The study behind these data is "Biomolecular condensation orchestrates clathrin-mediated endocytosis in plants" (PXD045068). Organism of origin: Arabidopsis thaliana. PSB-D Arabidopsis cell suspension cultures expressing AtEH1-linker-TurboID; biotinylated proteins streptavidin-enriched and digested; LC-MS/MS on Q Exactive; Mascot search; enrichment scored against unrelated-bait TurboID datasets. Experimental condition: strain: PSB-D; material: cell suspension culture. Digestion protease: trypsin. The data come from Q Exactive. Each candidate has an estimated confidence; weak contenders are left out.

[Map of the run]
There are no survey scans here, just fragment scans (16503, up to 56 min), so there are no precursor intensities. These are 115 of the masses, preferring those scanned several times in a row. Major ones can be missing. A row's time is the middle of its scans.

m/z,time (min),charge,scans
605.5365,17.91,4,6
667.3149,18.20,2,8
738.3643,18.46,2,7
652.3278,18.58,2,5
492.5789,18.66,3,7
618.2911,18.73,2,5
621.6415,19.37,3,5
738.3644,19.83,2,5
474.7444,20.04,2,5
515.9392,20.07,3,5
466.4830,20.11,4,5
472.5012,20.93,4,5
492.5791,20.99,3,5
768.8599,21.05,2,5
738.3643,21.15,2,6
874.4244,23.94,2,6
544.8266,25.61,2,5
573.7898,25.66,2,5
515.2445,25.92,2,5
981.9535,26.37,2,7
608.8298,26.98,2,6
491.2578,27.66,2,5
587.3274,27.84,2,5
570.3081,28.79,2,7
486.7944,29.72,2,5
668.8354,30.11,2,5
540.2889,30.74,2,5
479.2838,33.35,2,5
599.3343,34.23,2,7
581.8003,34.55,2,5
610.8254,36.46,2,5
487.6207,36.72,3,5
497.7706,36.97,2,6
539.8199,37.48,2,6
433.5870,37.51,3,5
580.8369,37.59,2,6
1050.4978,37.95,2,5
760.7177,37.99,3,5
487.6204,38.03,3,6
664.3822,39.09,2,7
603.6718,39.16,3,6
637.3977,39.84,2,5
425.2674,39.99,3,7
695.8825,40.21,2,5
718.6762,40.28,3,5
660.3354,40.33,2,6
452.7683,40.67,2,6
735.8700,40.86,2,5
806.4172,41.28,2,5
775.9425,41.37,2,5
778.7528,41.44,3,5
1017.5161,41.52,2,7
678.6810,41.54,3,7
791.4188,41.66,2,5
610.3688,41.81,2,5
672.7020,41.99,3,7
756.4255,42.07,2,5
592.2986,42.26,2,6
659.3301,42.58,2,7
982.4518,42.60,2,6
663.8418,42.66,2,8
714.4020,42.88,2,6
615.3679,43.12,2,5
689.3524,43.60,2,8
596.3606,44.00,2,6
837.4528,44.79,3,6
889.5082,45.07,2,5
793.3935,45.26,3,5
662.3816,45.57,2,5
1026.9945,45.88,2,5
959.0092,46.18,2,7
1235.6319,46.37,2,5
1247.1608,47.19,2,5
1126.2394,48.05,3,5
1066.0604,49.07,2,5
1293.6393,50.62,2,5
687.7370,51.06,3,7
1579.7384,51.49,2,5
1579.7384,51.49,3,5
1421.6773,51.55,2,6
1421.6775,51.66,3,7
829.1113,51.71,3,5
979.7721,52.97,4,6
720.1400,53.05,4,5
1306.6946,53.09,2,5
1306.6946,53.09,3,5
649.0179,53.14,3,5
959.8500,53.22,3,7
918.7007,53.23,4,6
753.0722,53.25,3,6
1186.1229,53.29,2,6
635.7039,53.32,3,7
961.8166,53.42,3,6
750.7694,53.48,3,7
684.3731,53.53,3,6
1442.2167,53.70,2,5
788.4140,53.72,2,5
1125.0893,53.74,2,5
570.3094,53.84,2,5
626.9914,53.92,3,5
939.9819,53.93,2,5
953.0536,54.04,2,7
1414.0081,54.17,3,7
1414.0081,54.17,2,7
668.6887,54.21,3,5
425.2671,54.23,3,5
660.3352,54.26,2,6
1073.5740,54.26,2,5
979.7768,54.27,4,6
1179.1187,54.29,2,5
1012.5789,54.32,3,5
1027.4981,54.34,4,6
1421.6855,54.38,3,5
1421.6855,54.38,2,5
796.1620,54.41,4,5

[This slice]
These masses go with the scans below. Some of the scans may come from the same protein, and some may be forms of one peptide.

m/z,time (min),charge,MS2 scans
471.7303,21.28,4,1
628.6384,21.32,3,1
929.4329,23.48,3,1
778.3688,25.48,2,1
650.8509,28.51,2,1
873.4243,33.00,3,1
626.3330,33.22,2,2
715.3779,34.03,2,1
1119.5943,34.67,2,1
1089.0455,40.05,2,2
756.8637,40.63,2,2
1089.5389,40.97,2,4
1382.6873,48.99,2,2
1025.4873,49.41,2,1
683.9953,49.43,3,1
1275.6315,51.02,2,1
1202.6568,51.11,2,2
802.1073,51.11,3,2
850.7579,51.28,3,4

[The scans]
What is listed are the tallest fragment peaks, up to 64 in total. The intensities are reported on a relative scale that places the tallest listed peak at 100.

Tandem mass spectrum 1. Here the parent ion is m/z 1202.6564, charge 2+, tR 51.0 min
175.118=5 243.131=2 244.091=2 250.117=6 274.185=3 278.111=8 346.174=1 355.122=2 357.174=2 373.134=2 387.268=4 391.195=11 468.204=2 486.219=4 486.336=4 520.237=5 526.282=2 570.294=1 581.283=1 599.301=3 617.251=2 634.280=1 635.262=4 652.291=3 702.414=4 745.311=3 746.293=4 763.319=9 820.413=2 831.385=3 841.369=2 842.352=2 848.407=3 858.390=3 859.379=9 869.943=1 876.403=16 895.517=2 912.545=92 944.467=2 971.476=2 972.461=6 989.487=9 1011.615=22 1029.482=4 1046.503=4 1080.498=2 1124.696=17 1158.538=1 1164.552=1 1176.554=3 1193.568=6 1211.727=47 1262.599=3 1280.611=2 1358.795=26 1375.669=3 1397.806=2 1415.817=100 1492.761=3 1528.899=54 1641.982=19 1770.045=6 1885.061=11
Peptide call: NYLEDQLLGFSLVPLSEVIVR
Assignment confidence: very strong, 99%
Fragment annotation:
y1	175.118
int. LE	243.131
int. DQ	244.091
a2	250.117
y2	274.185
b2	278.111
int. EDQ-H2O	355.122
int. DQL	357.174
int. EDQ	373.134
y3	387.268
b3	391.195
int. LEDQ	486.219
y4	486.336
b4	520.237
int. PLSEV	526.282
b5-H2O	617.251
b5	635.262
y6	702.414
b6-H2O	745.311
b6-NH3	746.293
b6	763.319
a7	848.407
b7-H2O	858.390
b7-NH3	859.379
b7	876.403
y8-NH3	895.517
y8	912.545
b8-H2O	971.476
b8-NH3	972.461
b8	989.487
y9	1011.615
b9-NH3	1029.482
b9	1046.503
y10	1124.696
b10-NH3	1176.554
b10	1193.568
y11	1211.727
b11-H2O	1262.599
b11	1280.611
y12	1358.795
b12-H2O	1375.669
y13-H2O	1397.806
y13	1415.817
b13	1492.761
y14	1528.899
y15	1641.982
y16	1770.045
y17	1885.061

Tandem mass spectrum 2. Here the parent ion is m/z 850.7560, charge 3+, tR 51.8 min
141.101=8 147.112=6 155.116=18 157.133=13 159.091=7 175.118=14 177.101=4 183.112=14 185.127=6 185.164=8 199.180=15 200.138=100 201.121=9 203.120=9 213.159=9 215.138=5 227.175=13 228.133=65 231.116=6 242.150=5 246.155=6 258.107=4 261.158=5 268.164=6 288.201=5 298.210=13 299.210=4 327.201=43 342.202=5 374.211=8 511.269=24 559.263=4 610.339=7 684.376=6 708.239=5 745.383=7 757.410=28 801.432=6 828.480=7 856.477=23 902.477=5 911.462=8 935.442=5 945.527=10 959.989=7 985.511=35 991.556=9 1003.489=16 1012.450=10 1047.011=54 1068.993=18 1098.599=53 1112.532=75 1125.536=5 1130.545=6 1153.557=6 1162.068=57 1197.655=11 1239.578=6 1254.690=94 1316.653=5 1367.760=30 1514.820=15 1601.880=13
Peptide call: NIVMSSDSDSFIGVLEVFVHQAR
Assignment confidence: very strong, 99%
Fragment annotation:
y1	175.118
int. IV-CO	185.164
a2	200.138
int. VM-CO	203.120
int. IV	213.159
b2	228.133
int. VM	231.116
y2	246.155
int. FI	261.158
a3	299.210
b3	327.201
int. VLE	342.202
y3	374.211
y4	511.269
y5	610.339
y12²⁺	684.376
y6	757.410
y14²⁺	801.432
y7	856.477
y16²⁺	902.477
y17²⁺	959.989
y8	985.511
y18²⁺	1003.489
y19²⁺	1047.011
y9	1098.599
y20²⁺	1112.532
y21-NH3²⁺	1153.557
y21²⁺	1162.068
y10	1197.655
y11	1254.690
y12	1367.760
y13	1514.820
y14	1601.880

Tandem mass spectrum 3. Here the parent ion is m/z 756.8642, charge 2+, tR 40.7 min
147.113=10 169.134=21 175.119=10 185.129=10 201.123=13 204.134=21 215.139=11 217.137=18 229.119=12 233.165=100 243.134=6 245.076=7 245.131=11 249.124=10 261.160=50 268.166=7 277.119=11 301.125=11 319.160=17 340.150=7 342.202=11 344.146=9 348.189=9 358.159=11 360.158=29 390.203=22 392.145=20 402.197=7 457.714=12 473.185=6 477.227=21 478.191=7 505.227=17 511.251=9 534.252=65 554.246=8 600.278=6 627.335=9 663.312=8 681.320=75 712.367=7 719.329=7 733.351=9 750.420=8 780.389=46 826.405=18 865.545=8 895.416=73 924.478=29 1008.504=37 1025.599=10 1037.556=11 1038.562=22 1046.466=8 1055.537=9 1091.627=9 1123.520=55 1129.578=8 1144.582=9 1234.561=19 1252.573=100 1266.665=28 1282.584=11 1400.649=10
Peptide call: LFEDLDVFGSADGK
Assignment confidence: very strong, 99%
Fragment annotation:
y1	147.113
int. DL-CO	201.123
y2	204.134
int. DL	229.119
a2	233.165
int. ED	245.076
int. FE-CO	249.124
b2	261.160
int. FE	277.119
y3	319.160
int. EDL-H2O	340.150
int. DLD	344.146
int. EDL	358.159
b3	390.203
int. FED	392.145
int. EDLD	473.185
y5	477.227
b4	505.227
y6	534.252
y7-H2O	663.312
y7	681.320
y8	780.389
y9	895.416
y10	1008.504
b10	1123.520
y12-H2O	1234.561
y12	1252.573

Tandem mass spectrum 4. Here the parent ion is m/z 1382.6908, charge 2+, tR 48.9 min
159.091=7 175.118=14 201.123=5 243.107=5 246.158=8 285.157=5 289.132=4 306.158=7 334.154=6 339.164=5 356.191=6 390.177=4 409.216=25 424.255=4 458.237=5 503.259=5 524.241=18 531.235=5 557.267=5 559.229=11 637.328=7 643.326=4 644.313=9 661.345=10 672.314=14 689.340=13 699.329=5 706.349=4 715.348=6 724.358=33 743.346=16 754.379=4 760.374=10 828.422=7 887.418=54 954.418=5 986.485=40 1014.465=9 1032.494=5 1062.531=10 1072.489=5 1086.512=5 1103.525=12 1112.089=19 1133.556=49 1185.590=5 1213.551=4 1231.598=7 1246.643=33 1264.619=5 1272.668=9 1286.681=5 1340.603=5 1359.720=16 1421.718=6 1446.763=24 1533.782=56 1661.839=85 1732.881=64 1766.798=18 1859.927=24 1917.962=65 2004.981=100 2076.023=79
Peptide call: WFAGNLASGGAAGASSLLFVYSLDYAR
Assignment confidence: very strong, 99%
Fragment annotation:
immonium W	159.091
y1	175.118
int. SL	201.123
int. AGN	243.107
y2	246.158
int. GNL	285.157
a2	306.158
b2	334.154
int. AGNL	356.191
int. FAGN	390.177
y3	409.216
y4	524.241
b5-NH3	559.229
y5	637.328
a6	661.345
b6-NH3	672.314
b6	689.340
y6-H2O	706.349
y6	724.358
b7-NH3	743.346
b7	760.374
y7	887.418
y8	986.485
b11-H2O	1014.465
b11	1032.494
b12-NH3	1086.512
b12	1103.525
y9	1133.556
b14-H2O	1213.551
b14	1231.598
y10	1246.643
y11	1359.720
y12	1446.763
y13	1533.782
y15	1661.839
y16	1732.881
b20-H2O	1859.927
y19	1917.962
y20	2004.981
y21	2076.023

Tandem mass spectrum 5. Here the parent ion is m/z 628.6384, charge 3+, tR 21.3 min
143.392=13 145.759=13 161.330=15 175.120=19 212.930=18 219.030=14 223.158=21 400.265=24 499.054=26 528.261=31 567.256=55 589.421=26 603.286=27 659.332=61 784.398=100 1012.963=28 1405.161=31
Peptide call: SDVHQPDALHPDGDKPR
Assignment confidence: strong, 90%
Fragment annotation:
y1	175.120
y3	400.265
y14³⁺	528.261
b5	567.256
y12²⁺	659.332
y7	784.398

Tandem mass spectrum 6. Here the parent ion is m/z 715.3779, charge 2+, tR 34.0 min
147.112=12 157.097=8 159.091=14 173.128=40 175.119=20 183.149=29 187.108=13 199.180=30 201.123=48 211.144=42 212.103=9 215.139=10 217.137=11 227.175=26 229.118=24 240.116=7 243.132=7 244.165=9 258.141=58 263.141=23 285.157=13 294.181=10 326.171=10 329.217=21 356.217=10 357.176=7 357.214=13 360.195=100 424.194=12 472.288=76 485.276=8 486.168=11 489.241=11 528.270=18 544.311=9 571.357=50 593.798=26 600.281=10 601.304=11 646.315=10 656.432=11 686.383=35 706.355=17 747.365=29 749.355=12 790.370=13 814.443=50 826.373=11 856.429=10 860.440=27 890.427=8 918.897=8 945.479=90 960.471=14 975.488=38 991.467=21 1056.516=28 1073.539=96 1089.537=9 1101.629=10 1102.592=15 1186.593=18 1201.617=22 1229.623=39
Peptide call: SLGVQMQDVPSLR
Assignment confidence: very strong, 99%
Fragment annotation:
int. GV	157.097
a2	173.128
y1	175.119
b2	201.123
b3	258.141
int. GVQ	285.157
a4	329.217
b4	357.214
y4	472.288
b5	485.276
y9-H2O²⁺	528.270
y5	571.357
y6	686.383
y7	814.443
y8	945.479
y9-NH3	1056.516
y9	1073.539
y11	1229.623

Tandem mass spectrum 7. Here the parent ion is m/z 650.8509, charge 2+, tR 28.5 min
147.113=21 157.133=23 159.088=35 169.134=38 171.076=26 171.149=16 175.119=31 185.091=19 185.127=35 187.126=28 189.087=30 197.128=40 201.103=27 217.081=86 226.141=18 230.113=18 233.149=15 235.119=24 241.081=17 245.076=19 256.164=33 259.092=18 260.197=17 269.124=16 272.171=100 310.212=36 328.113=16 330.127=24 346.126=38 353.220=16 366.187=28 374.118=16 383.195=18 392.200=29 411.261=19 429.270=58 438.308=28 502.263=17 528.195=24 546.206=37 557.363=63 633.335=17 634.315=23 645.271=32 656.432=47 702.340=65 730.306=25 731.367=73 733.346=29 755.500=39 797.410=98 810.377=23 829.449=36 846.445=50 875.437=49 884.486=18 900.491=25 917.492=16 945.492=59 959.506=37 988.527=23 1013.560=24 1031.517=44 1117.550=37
Peptide call: TDEEAVVKPVLT
Assignment confidence: very strong, 99%
Fragment annotation:
a2	189.087
b2	217.081
y2	233.149
int. PVL	310.212
b3-H2O	328.113
int. EEA	330.127
b3	346.126
int. DEE	374.118
y4-H2O	411.261
y4	429.270
int. KPVL	438.308
b5-H2O	528.195
b5	546.206
y5	557.363
b6	645.271
y6	656.432
y7	755.500

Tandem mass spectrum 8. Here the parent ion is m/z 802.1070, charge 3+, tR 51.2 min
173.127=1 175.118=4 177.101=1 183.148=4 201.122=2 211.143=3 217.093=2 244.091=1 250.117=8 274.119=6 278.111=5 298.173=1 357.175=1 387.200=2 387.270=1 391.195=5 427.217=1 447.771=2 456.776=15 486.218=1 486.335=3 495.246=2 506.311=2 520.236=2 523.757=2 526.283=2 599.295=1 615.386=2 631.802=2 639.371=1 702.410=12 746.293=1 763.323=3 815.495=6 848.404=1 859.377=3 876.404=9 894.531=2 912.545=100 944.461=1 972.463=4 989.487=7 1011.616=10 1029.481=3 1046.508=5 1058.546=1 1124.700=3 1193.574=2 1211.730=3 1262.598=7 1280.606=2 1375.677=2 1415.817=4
Same neutral mass as scan 1, in a different charge state and at about the same time. Shared peaks include scan 1's y3, y4, y6, y8, y9, y10, y11 and y13.
Peptide call: NYLEDQLLGFSLVPLSEVIVR
Assignment confidence: very strong, 99%
Fragment annotation:
int. SL-CO	173.127
y1	175.118
int. PL-CO	183.148
int. SL	201.122
int. PL	211.143
int. DQ	244.091
a2	250.117
b2	278.111
int. PLS	298.173
int. DQL	357.175
y3	387.270
b3	391.195
int. PLSE	427.217
y8-H2O²⁺	447.771
y8²⁺	456.776
int. LEDQ	486.218
y4	486.335
y9²⁺	506.311
b4	520.236
int. PLSEV	526.283
int. PLSEVI	639.371
y6	702.410
b6-NH3	746.293
b6	763.323
y7	815.495
a7	848.404
b7-NH3	859.377
b7	876.404
y8-H2O	894.531
y8	912.545
b8-NH3	972.463
b8	989.487
y9	1011.616
b9-NH3	1029.481
b9	1046.508
y10	1124.700
b10	1193.574
y11	1211.730
b11-H2O	1262.598
b11	1280.606
b12-H2O	1375.677
y13	1415.817

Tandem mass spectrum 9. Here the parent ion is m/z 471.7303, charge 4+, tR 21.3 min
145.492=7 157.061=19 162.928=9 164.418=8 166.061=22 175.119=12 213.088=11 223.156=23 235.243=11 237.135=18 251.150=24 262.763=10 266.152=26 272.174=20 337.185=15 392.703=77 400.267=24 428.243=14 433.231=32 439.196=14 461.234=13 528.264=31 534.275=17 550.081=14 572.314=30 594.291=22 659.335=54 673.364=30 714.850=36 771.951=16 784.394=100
The same neutral mass as scan 5, at another charge and at about the same time. Recurring here: that scan's y1, y3, y7, y12²⁺ and y14³⁺.
Peptide call: SDVHQPDALHPDGDKPR
Assignment confidence: very strong, 99%
Fragment annotation:
y1	175.119
int. PD	213.088
int. LH-CO	223.156
int. VH	237.135
int. LH	251.150
y2	272.174
y7²⁺	392.703
y3	400.267
b4	439.196
y8²⁺	461.234
y14³⁺	528.264
y5	572.314
y12²⁺	659.335
y13-NH3²⁺	714.850
y7	784.394

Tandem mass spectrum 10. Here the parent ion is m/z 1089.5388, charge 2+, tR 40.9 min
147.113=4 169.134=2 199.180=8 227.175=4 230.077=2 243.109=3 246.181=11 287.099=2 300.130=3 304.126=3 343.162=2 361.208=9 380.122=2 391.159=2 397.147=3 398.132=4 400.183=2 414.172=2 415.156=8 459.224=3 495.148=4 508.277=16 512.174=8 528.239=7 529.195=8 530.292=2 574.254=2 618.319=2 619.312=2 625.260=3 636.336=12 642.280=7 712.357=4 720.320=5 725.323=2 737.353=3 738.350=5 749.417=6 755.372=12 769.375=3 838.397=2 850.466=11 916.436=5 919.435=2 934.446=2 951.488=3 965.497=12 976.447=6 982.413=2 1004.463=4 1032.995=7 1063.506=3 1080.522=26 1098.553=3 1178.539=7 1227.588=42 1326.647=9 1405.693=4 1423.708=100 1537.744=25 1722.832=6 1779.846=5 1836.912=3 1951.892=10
Peptide call: IIN(+0.98)GGGQNPVFDDTLQFDVK
Assignment confidence: strong, 90%
Fragment annotation:
y1	147.113
a2	199.180
b2	227.175
int. N(+0.98)GG	230.077
int. QN	243.109
y2	246.181
int. N(+0.98)GGG	287.099
int. GQN	300.130
int. IN(+0.98)GG	343.162
y3	361.208
int. QFD	391.159
int. PVFD	459.224
y4	508.277
int. PVFDD	574.254
y5-H2O	618.319
y5-NH3	619.312
y5	636.336
y12²⁺	712.357
b8-H2O	737.353
b8-NH3	738.350
y6	749.417
b8	755.372
y13²⁺	769.375
y7	850.466
b10	951.488
y8	965.497
y18²⁺	976.447
y19²⁺	1032.995
y9-NH3	1063.506
y9	1080.522
b11	1098.553
y10	1227.588
y11	1326.647
y12-H2O	1405.693
y12	1423.708
y13	1537.744
y15	1722.832
y16	1779.846
y18	1951.892

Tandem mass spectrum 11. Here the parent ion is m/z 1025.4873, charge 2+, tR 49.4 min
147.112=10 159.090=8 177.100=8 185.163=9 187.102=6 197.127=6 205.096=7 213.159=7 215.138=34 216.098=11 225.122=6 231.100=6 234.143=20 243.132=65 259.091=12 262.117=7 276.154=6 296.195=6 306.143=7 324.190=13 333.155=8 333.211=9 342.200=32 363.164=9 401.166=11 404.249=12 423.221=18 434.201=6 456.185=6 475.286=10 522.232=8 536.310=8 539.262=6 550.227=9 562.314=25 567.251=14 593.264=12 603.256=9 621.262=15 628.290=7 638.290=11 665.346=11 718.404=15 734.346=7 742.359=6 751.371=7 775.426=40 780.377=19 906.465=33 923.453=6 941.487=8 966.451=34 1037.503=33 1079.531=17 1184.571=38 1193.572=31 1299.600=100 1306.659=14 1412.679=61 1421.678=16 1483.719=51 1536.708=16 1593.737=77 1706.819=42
Peptide call: GFTNFAIDFMMGGVSAAVSK
Assignment confidence: very strong, 99%
Fragment annotation:
y1	147.112
a2	177.100
b2	205.096
int. TN	216.098
y2	234.143
int. NF	262.117
b3	306.143
int. NFA	333.155
y3	333.211
int. FTN	363.164
y4	404.249
int. TNFA	434.201
y5	475.286
b5-NH3	550.227
y6	562.314
b5	567.251
b6-NH3	621.262
b6	638.290
y8	718.404
b7-NH3	734.346
y15²⁺	742.359
b7	751.371
y9	775.426
y10	906.465
y11	1037.503
y12	1184.571
y13	1299.600
y14	1412.679
y15	1483.719

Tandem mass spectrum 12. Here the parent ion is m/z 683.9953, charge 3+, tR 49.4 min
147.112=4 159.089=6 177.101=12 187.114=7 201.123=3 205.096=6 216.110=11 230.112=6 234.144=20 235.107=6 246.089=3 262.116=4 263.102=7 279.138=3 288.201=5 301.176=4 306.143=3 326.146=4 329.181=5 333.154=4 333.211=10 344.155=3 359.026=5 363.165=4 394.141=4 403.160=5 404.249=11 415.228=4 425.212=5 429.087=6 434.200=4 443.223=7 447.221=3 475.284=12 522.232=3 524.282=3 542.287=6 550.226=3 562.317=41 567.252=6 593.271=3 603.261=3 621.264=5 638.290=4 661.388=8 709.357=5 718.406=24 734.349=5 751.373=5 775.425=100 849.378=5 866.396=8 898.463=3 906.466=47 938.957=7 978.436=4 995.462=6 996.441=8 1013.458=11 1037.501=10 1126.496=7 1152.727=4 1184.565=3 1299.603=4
Same neutral mass as scan 11, in a different charge state and at about the same time. The peaks in common include scan 11's y5, y6, y8, y9, y10, y11, y12 and y13.
Peptide call: GFTNFAIDFMMGGVSAAVSK
Assignment confidence: very strong, 99%
Fragment annotation:
y1	147.112
a2	177.101
b2	205.096
int. SAA	230.112
y2	234.144
int. DF-CO	235.107
int. MGG	246.089
int. NF	262.116
int. DF	263.102
b3	306.143
int. VSAA	329.181
int. NFA	333.154
y3	333.211
int. FTN	363.165
int. DFM	394.141
b4-NH3	403.160
y4	404.249
int. TNFA	434.200
int. FAID	447.221
y5	475.284
b5-NH3	550.226
y6	562.317
b5	567.252
b6-NH3	621.264
b6	638.290
y7	661.388
y8	718.406
b7-NH3	734.349
b7	751.373
y9	775.425
b8-NH3	849.378
b8	866.396
y10	906.466
b9-H2O	995.462
b9-NH3	996.441
b9	1013.458
y11	1037.501
b10-H2O	1126.496
y12	1184.565
y13	1299.603

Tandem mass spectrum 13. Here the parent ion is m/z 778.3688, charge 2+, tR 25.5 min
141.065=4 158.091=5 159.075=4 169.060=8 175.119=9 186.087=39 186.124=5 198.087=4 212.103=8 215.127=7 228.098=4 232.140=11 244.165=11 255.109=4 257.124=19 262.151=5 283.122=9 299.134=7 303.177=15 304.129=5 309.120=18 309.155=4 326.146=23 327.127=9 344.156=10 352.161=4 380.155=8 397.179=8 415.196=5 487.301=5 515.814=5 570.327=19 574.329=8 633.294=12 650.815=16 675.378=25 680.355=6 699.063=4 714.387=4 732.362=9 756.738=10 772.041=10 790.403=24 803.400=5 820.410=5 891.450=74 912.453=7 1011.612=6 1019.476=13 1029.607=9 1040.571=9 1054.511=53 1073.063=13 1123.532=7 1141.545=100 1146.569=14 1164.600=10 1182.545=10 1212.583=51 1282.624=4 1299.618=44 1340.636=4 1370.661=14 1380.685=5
Peptide call: ANASASYTDTSALAGR
Assignment confidence: very strong, 99%
Fragment annotation:
int. AS-H2O	141.065
a2	158.091
int. AS	159.075
b2-NH3	169.060
y1	175.119
b2	186.087
y2	232.140
b3	257.124
y3	303.177
b4-H2O	326.146
b4-NH3	327.127
b4	344.156
b5-H2O	397.179
b5	415.196
y5	487.301
y6	574.329
y7	675.378
y8	790.403
y9	891.450
y10	1054.511
y11-H2O	1123.532
y11	1141.545
y12	1212.583
y13	1299.618
y14	1370.661

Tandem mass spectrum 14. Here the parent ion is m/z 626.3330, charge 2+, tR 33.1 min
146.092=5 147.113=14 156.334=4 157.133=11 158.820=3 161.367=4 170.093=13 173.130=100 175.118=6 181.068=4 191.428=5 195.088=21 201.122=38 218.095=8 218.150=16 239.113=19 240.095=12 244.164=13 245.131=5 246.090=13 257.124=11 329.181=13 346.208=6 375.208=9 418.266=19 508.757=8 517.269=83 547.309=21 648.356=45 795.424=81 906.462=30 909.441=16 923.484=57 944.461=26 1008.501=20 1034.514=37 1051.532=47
Peptide call: SLQQFTESLAK
Assignment confidence: very strong, 99%
Fragment annotation:
y1	147.113
a2	173.130
b2	201.122
y2	218.150
int. QQ	257.124
b3	329.181
y4	418.266
y9-H2O²⁺	517.269
y5	547.309
y6	648.356
y7	795.424
y8-NH3	906.462
y8	923.484
b9	1034.514
y9	1051.532

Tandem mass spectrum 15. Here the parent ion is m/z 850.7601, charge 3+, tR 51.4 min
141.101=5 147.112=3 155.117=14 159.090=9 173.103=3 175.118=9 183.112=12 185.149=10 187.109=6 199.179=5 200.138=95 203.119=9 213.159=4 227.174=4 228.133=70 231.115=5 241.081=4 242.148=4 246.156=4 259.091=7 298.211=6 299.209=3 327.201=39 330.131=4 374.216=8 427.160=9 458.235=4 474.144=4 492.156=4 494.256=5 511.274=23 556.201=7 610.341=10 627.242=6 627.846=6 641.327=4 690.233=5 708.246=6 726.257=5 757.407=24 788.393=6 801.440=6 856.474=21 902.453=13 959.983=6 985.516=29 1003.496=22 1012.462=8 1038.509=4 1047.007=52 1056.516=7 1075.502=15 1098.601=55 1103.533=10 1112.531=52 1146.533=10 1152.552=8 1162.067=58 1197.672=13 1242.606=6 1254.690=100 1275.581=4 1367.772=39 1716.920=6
Same precursor as scan 2 and at about the same time. Recurring here: that scan's y11, y12, y14²⁺, y17²⁺, y18²⁺, y19²⁺, y20²⁺ and y21²⁺.
Peptide call: NIVMSSDSDSFIGVLEVFVHQAR
Assignment confidence: very strong, 99%
Fragment annotation:
y1	175.118
a2	200.138
int. VM-CO	203.119
int. IV	213.159
b2	228.133
int. VM	231.115
y2	246.156
a3	299.209
b3	327.201
y3	374.216
y4	511.274
y5	610.341
y11²⁺	627.846
y6	757.407
y14²⁺	801.440
y7	856.474
y17²⁺	959.983
y8	985.516
y18²⁺	1003.496
y19-NH3²⁺	1038.509
y19²⁺	1047.007
y9	1098.601
y20-H2O²⁺	1103.533
y20²⁺	1112.531
y21²⁺	1162.067
y10	1197.672
y11	1254.690
y12	1367.772

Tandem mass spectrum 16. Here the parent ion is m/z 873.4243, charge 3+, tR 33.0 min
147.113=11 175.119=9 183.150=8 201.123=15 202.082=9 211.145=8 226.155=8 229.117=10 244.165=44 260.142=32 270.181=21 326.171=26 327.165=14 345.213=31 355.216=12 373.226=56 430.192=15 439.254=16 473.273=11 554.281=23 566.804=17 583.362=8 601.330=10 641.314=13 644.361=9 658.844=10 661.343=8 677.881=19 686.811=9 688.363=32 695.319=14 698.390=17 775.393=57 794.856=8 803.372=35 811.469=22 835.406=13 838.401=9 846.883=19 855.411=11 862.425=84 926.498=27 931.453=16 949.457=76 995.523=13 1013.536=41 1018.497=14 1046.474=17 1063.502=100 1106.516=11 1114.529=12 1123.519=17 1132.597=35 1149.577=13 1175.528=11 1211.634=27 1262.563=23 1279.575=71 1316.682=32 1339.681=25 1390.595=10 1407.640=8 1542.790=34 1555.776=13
Peptide call: MKLPLDIDSPTQSENSSSSQQTPK
Assignment confidence: very strong, 99%
Fragment annotation:
y1	147.113
int. LP-CO	183.150
int. LD-CO	201.123
int. NS	202.082
int. LP	211.145
y2-H2O	226.155
int. LD	229.117
y2	244.165
b2	260.142
int. PLD	326.171
int. PTQ	327.165
y3	345.213
b3-H2O	355.216
b3	373.226
int. LPLD	439.254
y4	473.273
int. PLDID	554.281
b5	583.362
y5	601.330
int. PLDIDS	641.314
b12-H2O²⁺	661.343
y6	688.363
y13-H2O²⁺	695.319
b6	698.390
y7	775.393
y15-NH3²⁺	794.856
y15²⁺	803.372
b7	811.469
b15²⁺	835.406
y16²⁺	846.883
y8	862.425
b8	926.498
y9-H2O	931.453
y9	949.457
b9-H2O	995.523
b9	1013.536
y10-NH3	1046.474
y10	1063.502
y21²⁺	1123.519
y11-NH3	1175.528
b11	1211.634
y12	1279.575
b12	1339.681
y13-NH3	1390.595
y13	1407.640
b14	1555.776

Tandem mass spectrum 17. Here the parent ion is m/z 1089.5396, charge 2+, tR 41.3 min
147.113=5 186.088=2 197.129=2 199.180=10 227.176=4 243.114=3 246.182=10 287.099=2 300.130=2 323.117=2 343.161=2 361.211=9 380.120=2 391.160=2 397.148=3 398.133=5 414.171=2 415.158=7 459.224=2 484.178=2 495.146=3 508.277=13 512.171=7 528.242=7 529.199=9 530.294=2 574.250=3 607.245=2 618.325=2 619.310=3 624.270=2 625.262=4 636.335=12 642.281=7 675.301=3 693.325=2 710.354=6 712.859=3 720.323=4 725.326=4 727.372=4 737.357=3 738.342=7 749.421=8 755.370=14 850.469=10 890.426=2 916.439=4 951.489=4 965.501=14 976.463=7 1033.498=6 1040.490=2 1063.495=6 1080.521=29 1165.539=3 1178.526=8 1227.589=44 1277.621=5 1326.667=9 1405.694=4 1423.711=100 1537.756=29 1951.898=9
The same precursor as scan 10 and at about the same time. The peaks in common include that scan's y8, y9, y10, y11, y12, y13, y18 and y18²⁺.
Peptide call: IIN(+0.98)GGGQNPVFDDTLQFDVK
Assignment confidence: very strong, 98%
Fragment annotation:
y1	147.113
int. GQ	186.088
int. PV	197.129
a2	199.180
b2	227.176
y2	246.182
int. N(+0.98)GGG	287.099
int. GQN	300.130
int. IN(+0.98)GG	343.161
y3	361.211
int. QFD	391.160
int. PVFD	459.224
y4	508.277
int. PVFDD	574.250
y5-H2O	618.325
y5-NH3	619.310
y5	636.335
int. PVFDDT	675.301
a8	727.372
b8-H2O	737.357
b8-NH3	738.342
y6	749.421
b8	755.370
y7	850.469
y16²⁺	890.426
b10	951.489
y8	965.501
y18²⁺	976.463
y9-NH3	1063.495
y9	1080.521
y10	1227.589
y11	1326.667
y12-H2O	1405.694
y12	1423.711
y13	1537.756
y18	1951.898

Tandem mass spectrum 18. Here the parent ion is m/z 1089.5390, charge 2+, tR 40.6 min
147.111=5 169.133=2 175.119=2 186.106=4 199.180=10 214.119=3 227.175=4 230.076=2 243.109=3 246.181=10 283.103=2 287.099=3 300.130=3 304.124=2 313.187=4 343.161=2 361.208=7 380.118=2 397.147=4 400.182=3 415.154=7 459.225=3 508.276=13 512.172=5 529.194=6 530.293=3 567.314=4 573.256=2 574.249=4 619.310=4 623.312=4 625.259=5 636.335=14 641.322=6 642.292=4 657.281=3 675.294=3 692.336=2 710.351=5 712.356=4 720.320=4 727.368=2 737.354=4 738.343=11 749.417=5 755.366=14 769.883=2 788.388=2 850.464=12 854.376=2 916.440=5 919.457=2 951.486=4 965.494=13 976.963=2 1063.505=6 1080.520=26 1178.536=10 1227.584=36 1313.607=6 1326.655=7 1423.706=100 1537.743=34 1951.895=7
Same precursor as scan 10 and at about the same time. Recurring here: that scan's y8, y9, y10, y11, y12, y12²⁺, y13 and y18.
Peptide call: IIN(+0.98)GGGQNPVFDDTLQFDVK
Assignment confidence: very strong, 98%
Fragment annotation:
y1	147.111
a2	199.180
b2	227.175
int. N(+0.98)GG	230.076
int. QN	243.109
y2	246.181
int. N(+0.98)GGG	287.099
int. GQN	300.130
int. IN(+0.98)GG	343.161
y3	361.208
int. PVFD	459.225
y4	508.276
int. PVFDD	574.249
y5-NH3	619.310
b7-H2O	623.312
y5	636.335
b7	641.322
int. PVFDDT	675.294
y12²⁺	712.356
a8	727.368
b8-H2O	737.354
b8-NH3	738.343
y6	749.417
b8	755.366
y7	850.464
b10	951.486
y8	965.494
y9	1080.520
y10	1227.584
y11	1326.655
y12	1423.706
y13	1537.743
y18	1951.895

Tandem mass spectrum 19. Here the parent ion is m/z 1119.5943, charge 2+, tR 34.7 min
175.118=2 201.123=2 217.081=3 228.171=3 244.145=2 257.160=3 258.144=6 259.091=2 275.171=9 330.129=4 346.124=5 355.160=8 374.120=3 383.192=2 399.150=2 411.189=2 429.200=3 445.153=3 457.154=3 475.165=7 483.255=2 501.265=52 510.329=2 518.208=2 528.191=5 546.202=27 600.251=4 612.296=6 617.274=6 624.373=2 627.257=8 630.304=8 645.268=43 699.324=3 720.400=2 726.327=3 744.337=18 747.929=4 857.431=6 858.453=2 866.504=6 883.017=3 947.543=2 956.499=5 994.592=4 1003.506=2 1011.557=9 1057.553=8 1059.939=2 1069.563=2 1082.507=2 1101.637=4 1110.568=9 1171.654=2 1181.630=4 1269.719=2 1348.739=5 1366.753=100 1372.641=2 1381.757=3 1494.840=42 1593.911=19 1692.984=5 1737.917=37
Relative to scan 7, the neutral mass is about 937.49 Da heavier. The peaks in common include scan 7's b2, b3, b5 and b6. Shifted by that mass: scan 7's y4 to 1366.753 (y12 here), y5 to 1494.840 (y13 here), y6 to 1593.911 (y14 here), y7 to 1692.984 (y15 here).
Peptide call: TDEEAVVKPVLTVNIEPEQK
Assignment confidence: very strong, 99%
Fragment annotation:
int. TV	201.123
b2	217.081
int. VK	228.171
y2-H2O	257.160
y2-NH3	258.144
int. EE	259.091
y2	275.171
int. EEA	330.129
b3	346.124
int. PEQ	355.160
int. DEE	374.120
int. EEAV	429.200
int. DEEA	445.153
b4-H2O	457.154
b4	475.165
y4-H2O	483.255
y4	501.265
int. PVLTV	510.329
a5	518.208
b5-H2O	528.191
b5	546.202
y5-H2O	612.296
a6	617.274
int. PVLTVN	624.373
b6-H2O	627.257
y5	630.304
b6	645.268
b7-H2O	726.327
b7	744.337
y13²⁺	747.929
y7	857.431
y8	956.499
y18²⁺	1011.557
y9	1057.553
b11	1181.630
y12-H2O	1348.739
y12	1366.753
b13	1381.757
y13	1494.840
y14	1593.911
y15	1692.984
b16	1737.917

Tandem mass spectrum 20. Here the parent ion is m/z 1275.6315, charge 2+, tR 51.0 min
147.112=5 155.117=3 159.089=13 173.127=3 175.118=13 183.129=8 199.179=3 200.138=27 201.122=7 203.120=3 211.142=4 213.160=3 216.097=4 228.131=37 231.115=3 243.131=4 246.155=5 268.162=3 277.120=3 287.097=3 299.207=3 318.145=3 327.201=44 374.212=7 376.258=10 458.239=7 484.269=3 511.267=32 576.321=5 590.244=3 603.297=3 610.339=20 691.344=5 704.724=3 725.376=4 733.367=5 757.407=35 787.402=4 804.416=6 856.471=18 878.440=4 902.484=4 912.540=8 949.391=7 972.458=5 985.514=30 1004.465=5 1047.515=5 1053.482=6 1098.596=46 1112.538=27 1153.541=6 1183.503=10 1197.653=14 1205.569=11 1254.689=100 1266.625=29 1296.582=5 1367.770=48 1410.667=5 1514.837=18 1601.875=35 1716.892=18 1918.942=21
The same neutral mass as scan 2, in a different charge state. Shared peaks include that scan's y8, y9, y10, y11, y12, y13, y14 and y20²⁺.
Peptide call: NIVMSSDSDSFIGVLEVFVHQAR
Assignment confidence: very strong, 99%
Fragment annotation:
y1	175.118
a2	200.138
int. VM-CO	203.120
int. IV	213.160
b2	228.131
int. VM	231.115
int. LE	243.131
y2	246.155
a3	299.207
int. VMS	318.145
b3	327.201
y3	374.212
b4	458.239
y4	511.267
y5	610.339
y6	757.407
y7	856.471
b9	949.391
y8	985.514
y9	1098.596
y20²⁺	1112.538
y21-NH3²⁺	1153.541
b11	1183.503
y10	1197.653
y11	1254.689
p-H2O²⁺	1266.625
b12	1296.582
y12	1367.770
y13	1514.837
y14	1601.875
y15	1716.892
y17	1918.942

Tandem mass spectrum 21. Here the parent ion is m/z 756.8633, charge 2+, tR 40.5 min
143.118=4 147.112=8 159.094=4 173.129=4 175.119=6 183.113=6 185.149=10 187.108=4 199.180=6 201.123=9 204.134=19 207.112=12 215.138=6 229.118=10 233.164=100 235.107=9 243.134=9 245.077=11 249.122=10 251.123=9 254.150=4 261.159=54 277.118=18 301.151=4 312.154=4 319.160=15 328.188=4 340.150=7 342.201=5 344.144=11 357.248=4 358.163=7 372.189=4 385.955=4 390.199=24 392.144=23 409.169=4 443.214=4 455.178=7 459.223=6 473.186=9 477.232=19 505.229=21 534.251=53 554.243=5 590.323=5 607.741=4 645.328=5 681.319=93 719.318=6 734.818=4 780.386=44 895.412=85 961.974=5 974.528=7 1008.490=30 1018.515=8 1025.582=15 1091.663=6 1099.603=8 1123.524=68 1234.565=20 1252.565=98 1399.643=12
The same precursor as scan 3 and at about the same time. Shared peaks include scan 3's y3, y5, y6, y7, y8, y9, y10 and y12.
Peptide call: LFEDLDVFGSADGK
Assignment confidence: very strong, 99%
Fragment annotation:
y1	147.112
y2-NH3	187.108
int. DL-CO	201.123
y2	204.134
int. DL	229.118
a2	233.164
int. ED	245.077
int. FE-CO	249.122
b2	261.159
int. FE	277.118
y3-H2O	301.151
y3	319.160
int. LDV	328.188
int. DLD	344.144
b3-H2O	372.189
b3	390.199
int. FED	392.144
int. DLDV	443.214
y5-H2O	459.223
int. EDLD	473.186
y5	477.232
b4	505.229
y6	534.251
y7	681.319
y8	780.386
y9	895.412
y10	1008.490
b10	1123.524
y12-H2O	1234.565
y12	1252.565
y13	1399.643

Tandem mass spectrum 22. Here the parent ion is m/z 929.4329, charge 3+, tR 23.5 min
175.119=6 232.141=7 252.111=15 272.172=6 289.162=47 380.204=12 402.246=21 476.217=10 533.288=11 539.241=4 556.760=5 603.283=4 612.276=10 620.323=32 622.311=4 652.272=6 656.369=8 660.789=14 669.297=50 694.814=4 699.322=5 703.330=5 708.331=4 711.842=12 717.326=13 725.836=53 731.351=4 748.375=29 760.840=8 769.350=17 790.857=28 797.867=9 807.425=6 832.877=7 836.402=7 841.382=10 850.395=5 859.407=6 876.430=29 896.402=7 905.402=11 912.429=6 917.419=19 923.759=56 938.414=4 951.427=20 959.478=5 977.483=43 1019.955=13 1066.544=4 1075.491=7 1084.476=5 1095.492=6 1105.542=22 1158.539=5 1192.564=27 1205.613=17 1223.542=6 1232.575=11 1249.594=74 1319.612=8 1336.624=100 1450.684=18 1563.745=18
Peptide call: HNKPANSSN(+0.98)GSQNLSGSQTQQSMIGGR
Assignment confidence: strong, 95%
Fragment annotation:
y1	175.119
y2	232.141
b2	252.111
y3	289.162
b3	380.204
y4	402.246
b9²⁺	476.217
y5	533.288
b11-H2O²⁺	539.241
y6-NH3	603.283
b12²⁺	612.276
y6	620.323
b13-NH3²⁺	660.789
b13²⁺	669.297
b14-NH3²⁺	717.326
b14²⁺	725.836
b7-H2O	731.351
y7	748.375
b15-NH3²⁺	760.840
b15²⁺	769.350
b16²⁺	797.867
b17-NH3²⁺	832.877
b8	836.402
b17²⁺	841.382
y8-NH3	859.407
y8	876.430
b18-H2O²⁺	896.402
b18²⁺	905.402
p-NH3³⁺	923.759
b9	951.427
y9-H2O	959.478
y9	977.483
b20²⁺	1019.955
b21-NH3²⁺	1075.491
b11	1095.492
y10	1105.542
y11	1192.564
b12	1223.542
y12-NH3	1232.575
y12	1249.594
y13-NH3	1319.612
y13	1336.624
b14	1450.684
y15	1563.745

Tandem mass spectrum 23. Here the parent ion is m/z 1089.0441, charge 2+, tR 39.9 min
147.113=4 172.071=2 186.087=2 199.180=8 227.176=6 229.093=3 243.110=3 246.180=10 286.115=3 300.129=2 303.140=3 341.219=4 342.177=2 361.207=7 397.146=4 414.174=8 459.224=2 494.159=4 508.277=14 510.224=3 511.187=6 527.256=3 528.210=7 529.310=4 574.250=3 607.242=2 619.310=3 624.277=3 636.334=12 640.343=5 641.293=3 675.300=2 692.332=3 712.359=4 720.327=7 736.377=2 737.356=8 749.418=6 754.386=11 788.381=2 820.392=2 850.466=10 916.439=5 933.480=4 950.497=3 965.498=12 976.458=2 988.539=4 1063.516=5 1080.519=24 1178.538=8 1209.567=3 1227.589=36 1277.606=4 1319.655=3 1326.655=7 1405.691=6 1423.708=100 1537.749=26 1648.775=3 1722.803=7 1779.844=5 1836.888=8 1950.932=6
Relative to scan 10, this peptide measures about 0.99 Da lighter. Recurring here: that scan's y8, y9, y10, y11, y12, y12²⁺, y13 and y16. Shifted by that mass: that scan's b8 to 754.386, b10 to 950.497, y18 to 1950.932.
Peptide call: IINGGGQNPVFDDTLQFDVK
Assignment confidence: very strong, 99%
Fragment annotation:
y1	147.113
int. NG	172.071
int. GQ	186.087
a2	199.180
b2	227.176
int. NGG	229.093
int. QN	243.110
y2	246.180
int. NGGG	286.115
int. GQN	300.129
b3	341.219
int. INGG	342.177
y3	361.207
int. PVFD	459.224
y4	508.277
int. PVFDD	574.250
y5-NH3	619.310
y5	636.334
b7	640.343
int. PVFDDT	675.300
y12²⁺	712.359
b8-H2O	736.377
b8-NH3	737.356
y6	749.418
b8	754.386
y7	850.466
b10-NH3	933.480
b10	950.497
y8	965.498
y9	1080.519
y10-H2O	1209.567
y10	1227.589
y11	1326.655
y12-H2O	1405.691
y12	1423.708
y13	1537.749
y14-NH3	1648.775
y16	1779.844
y17	1836.888
y18	1950.932

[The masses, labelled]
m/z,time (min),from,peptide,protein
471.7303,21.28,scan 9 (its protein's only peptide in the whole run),SDVHQPDALHPDGDKPR,M3KE1 (rests on one peptide)
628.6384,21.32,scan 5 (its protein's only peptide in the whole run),SDVHQPDALHPDGDKPR,M3KE1 (rests on one peptide)
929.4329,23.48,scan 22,HNKPANSSN(+0.98)GSQNLSGSQTQQSMIGGR,TOL6
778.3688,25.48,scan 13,ANASASYTDTSALAGR,TOL6
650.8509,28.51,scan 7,TDEEAVVKPVLT,F17J6.9
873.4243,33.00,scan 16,MKLPLDIDSPTQSENSSSSQQTPK,F17J6.9
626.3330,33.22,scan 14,SLQQFTESLAK,F17J6.9
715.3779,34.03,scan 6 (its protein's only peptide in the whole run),SLGVQMQDVPSLR,NOV (rests on one peptide)
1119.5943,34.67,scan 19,TDEEAVVKPVLTVNIEPEQK,F17J6.9
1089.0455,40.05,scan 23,IINGGGQNPVFDDTLQFDVK,F17J6.9
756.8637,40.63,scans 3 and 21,LFEDLDVFGSADGK,TOL6
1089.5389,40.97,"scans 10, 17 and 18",IIN(+0.98)GGGQNPVFDDTLQFDVK,F17J6.9
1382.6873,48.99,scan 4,WFAGNLASGGAAGASSLLFVYSLDYAR,AAC2 (or a close relative)
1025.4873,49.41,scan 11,GFTNFAIDFMMGGVSAAVSK,AAC2
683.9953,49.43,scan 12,GFTNFAIDFMMGGVSAAVSK,AAC2
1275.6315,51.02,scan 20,NIVMSSDSDSFIGVLEVFVHQAR,F17J6.9
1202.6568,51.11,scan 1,NYLEDQLLGFSLVPLSEVIVR,F17J6.9
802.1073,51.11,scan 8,NYLEDQLLGFSLVPLSEVIVR,F17J6.9
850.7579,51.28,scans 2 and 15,NIVMSSDSDSFIGVLEVFVHQAR,F17J6.9

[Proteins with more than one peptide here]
- Scans 1, 2, 7, 8, 10, 14, 15, 16, 17, 18, 19, 20 and 23: 7 peptides of Uncharacterized protein F17J6.9 (F17J6.9, Q9C6Q0). These scans cover residues 314-336, 367-386, 404-424, 595-614 and 627-661 of its 675 residues.
- Scans 3, 13, 21 and 22: 3 peptides of TOM1-like protein 6 (TOL6, O80910). These scans cover residues 574-589 and 628-668 of its 671 residues.
- Scans 4, 11 and 12: 2 peptides of ADP,ATP carrier protein 2, mitochondrial (AAC2, P40941). These scans cover residues 80-99 and 188-214 of its 385 residues. 1 of the peptides could also come from a close relative.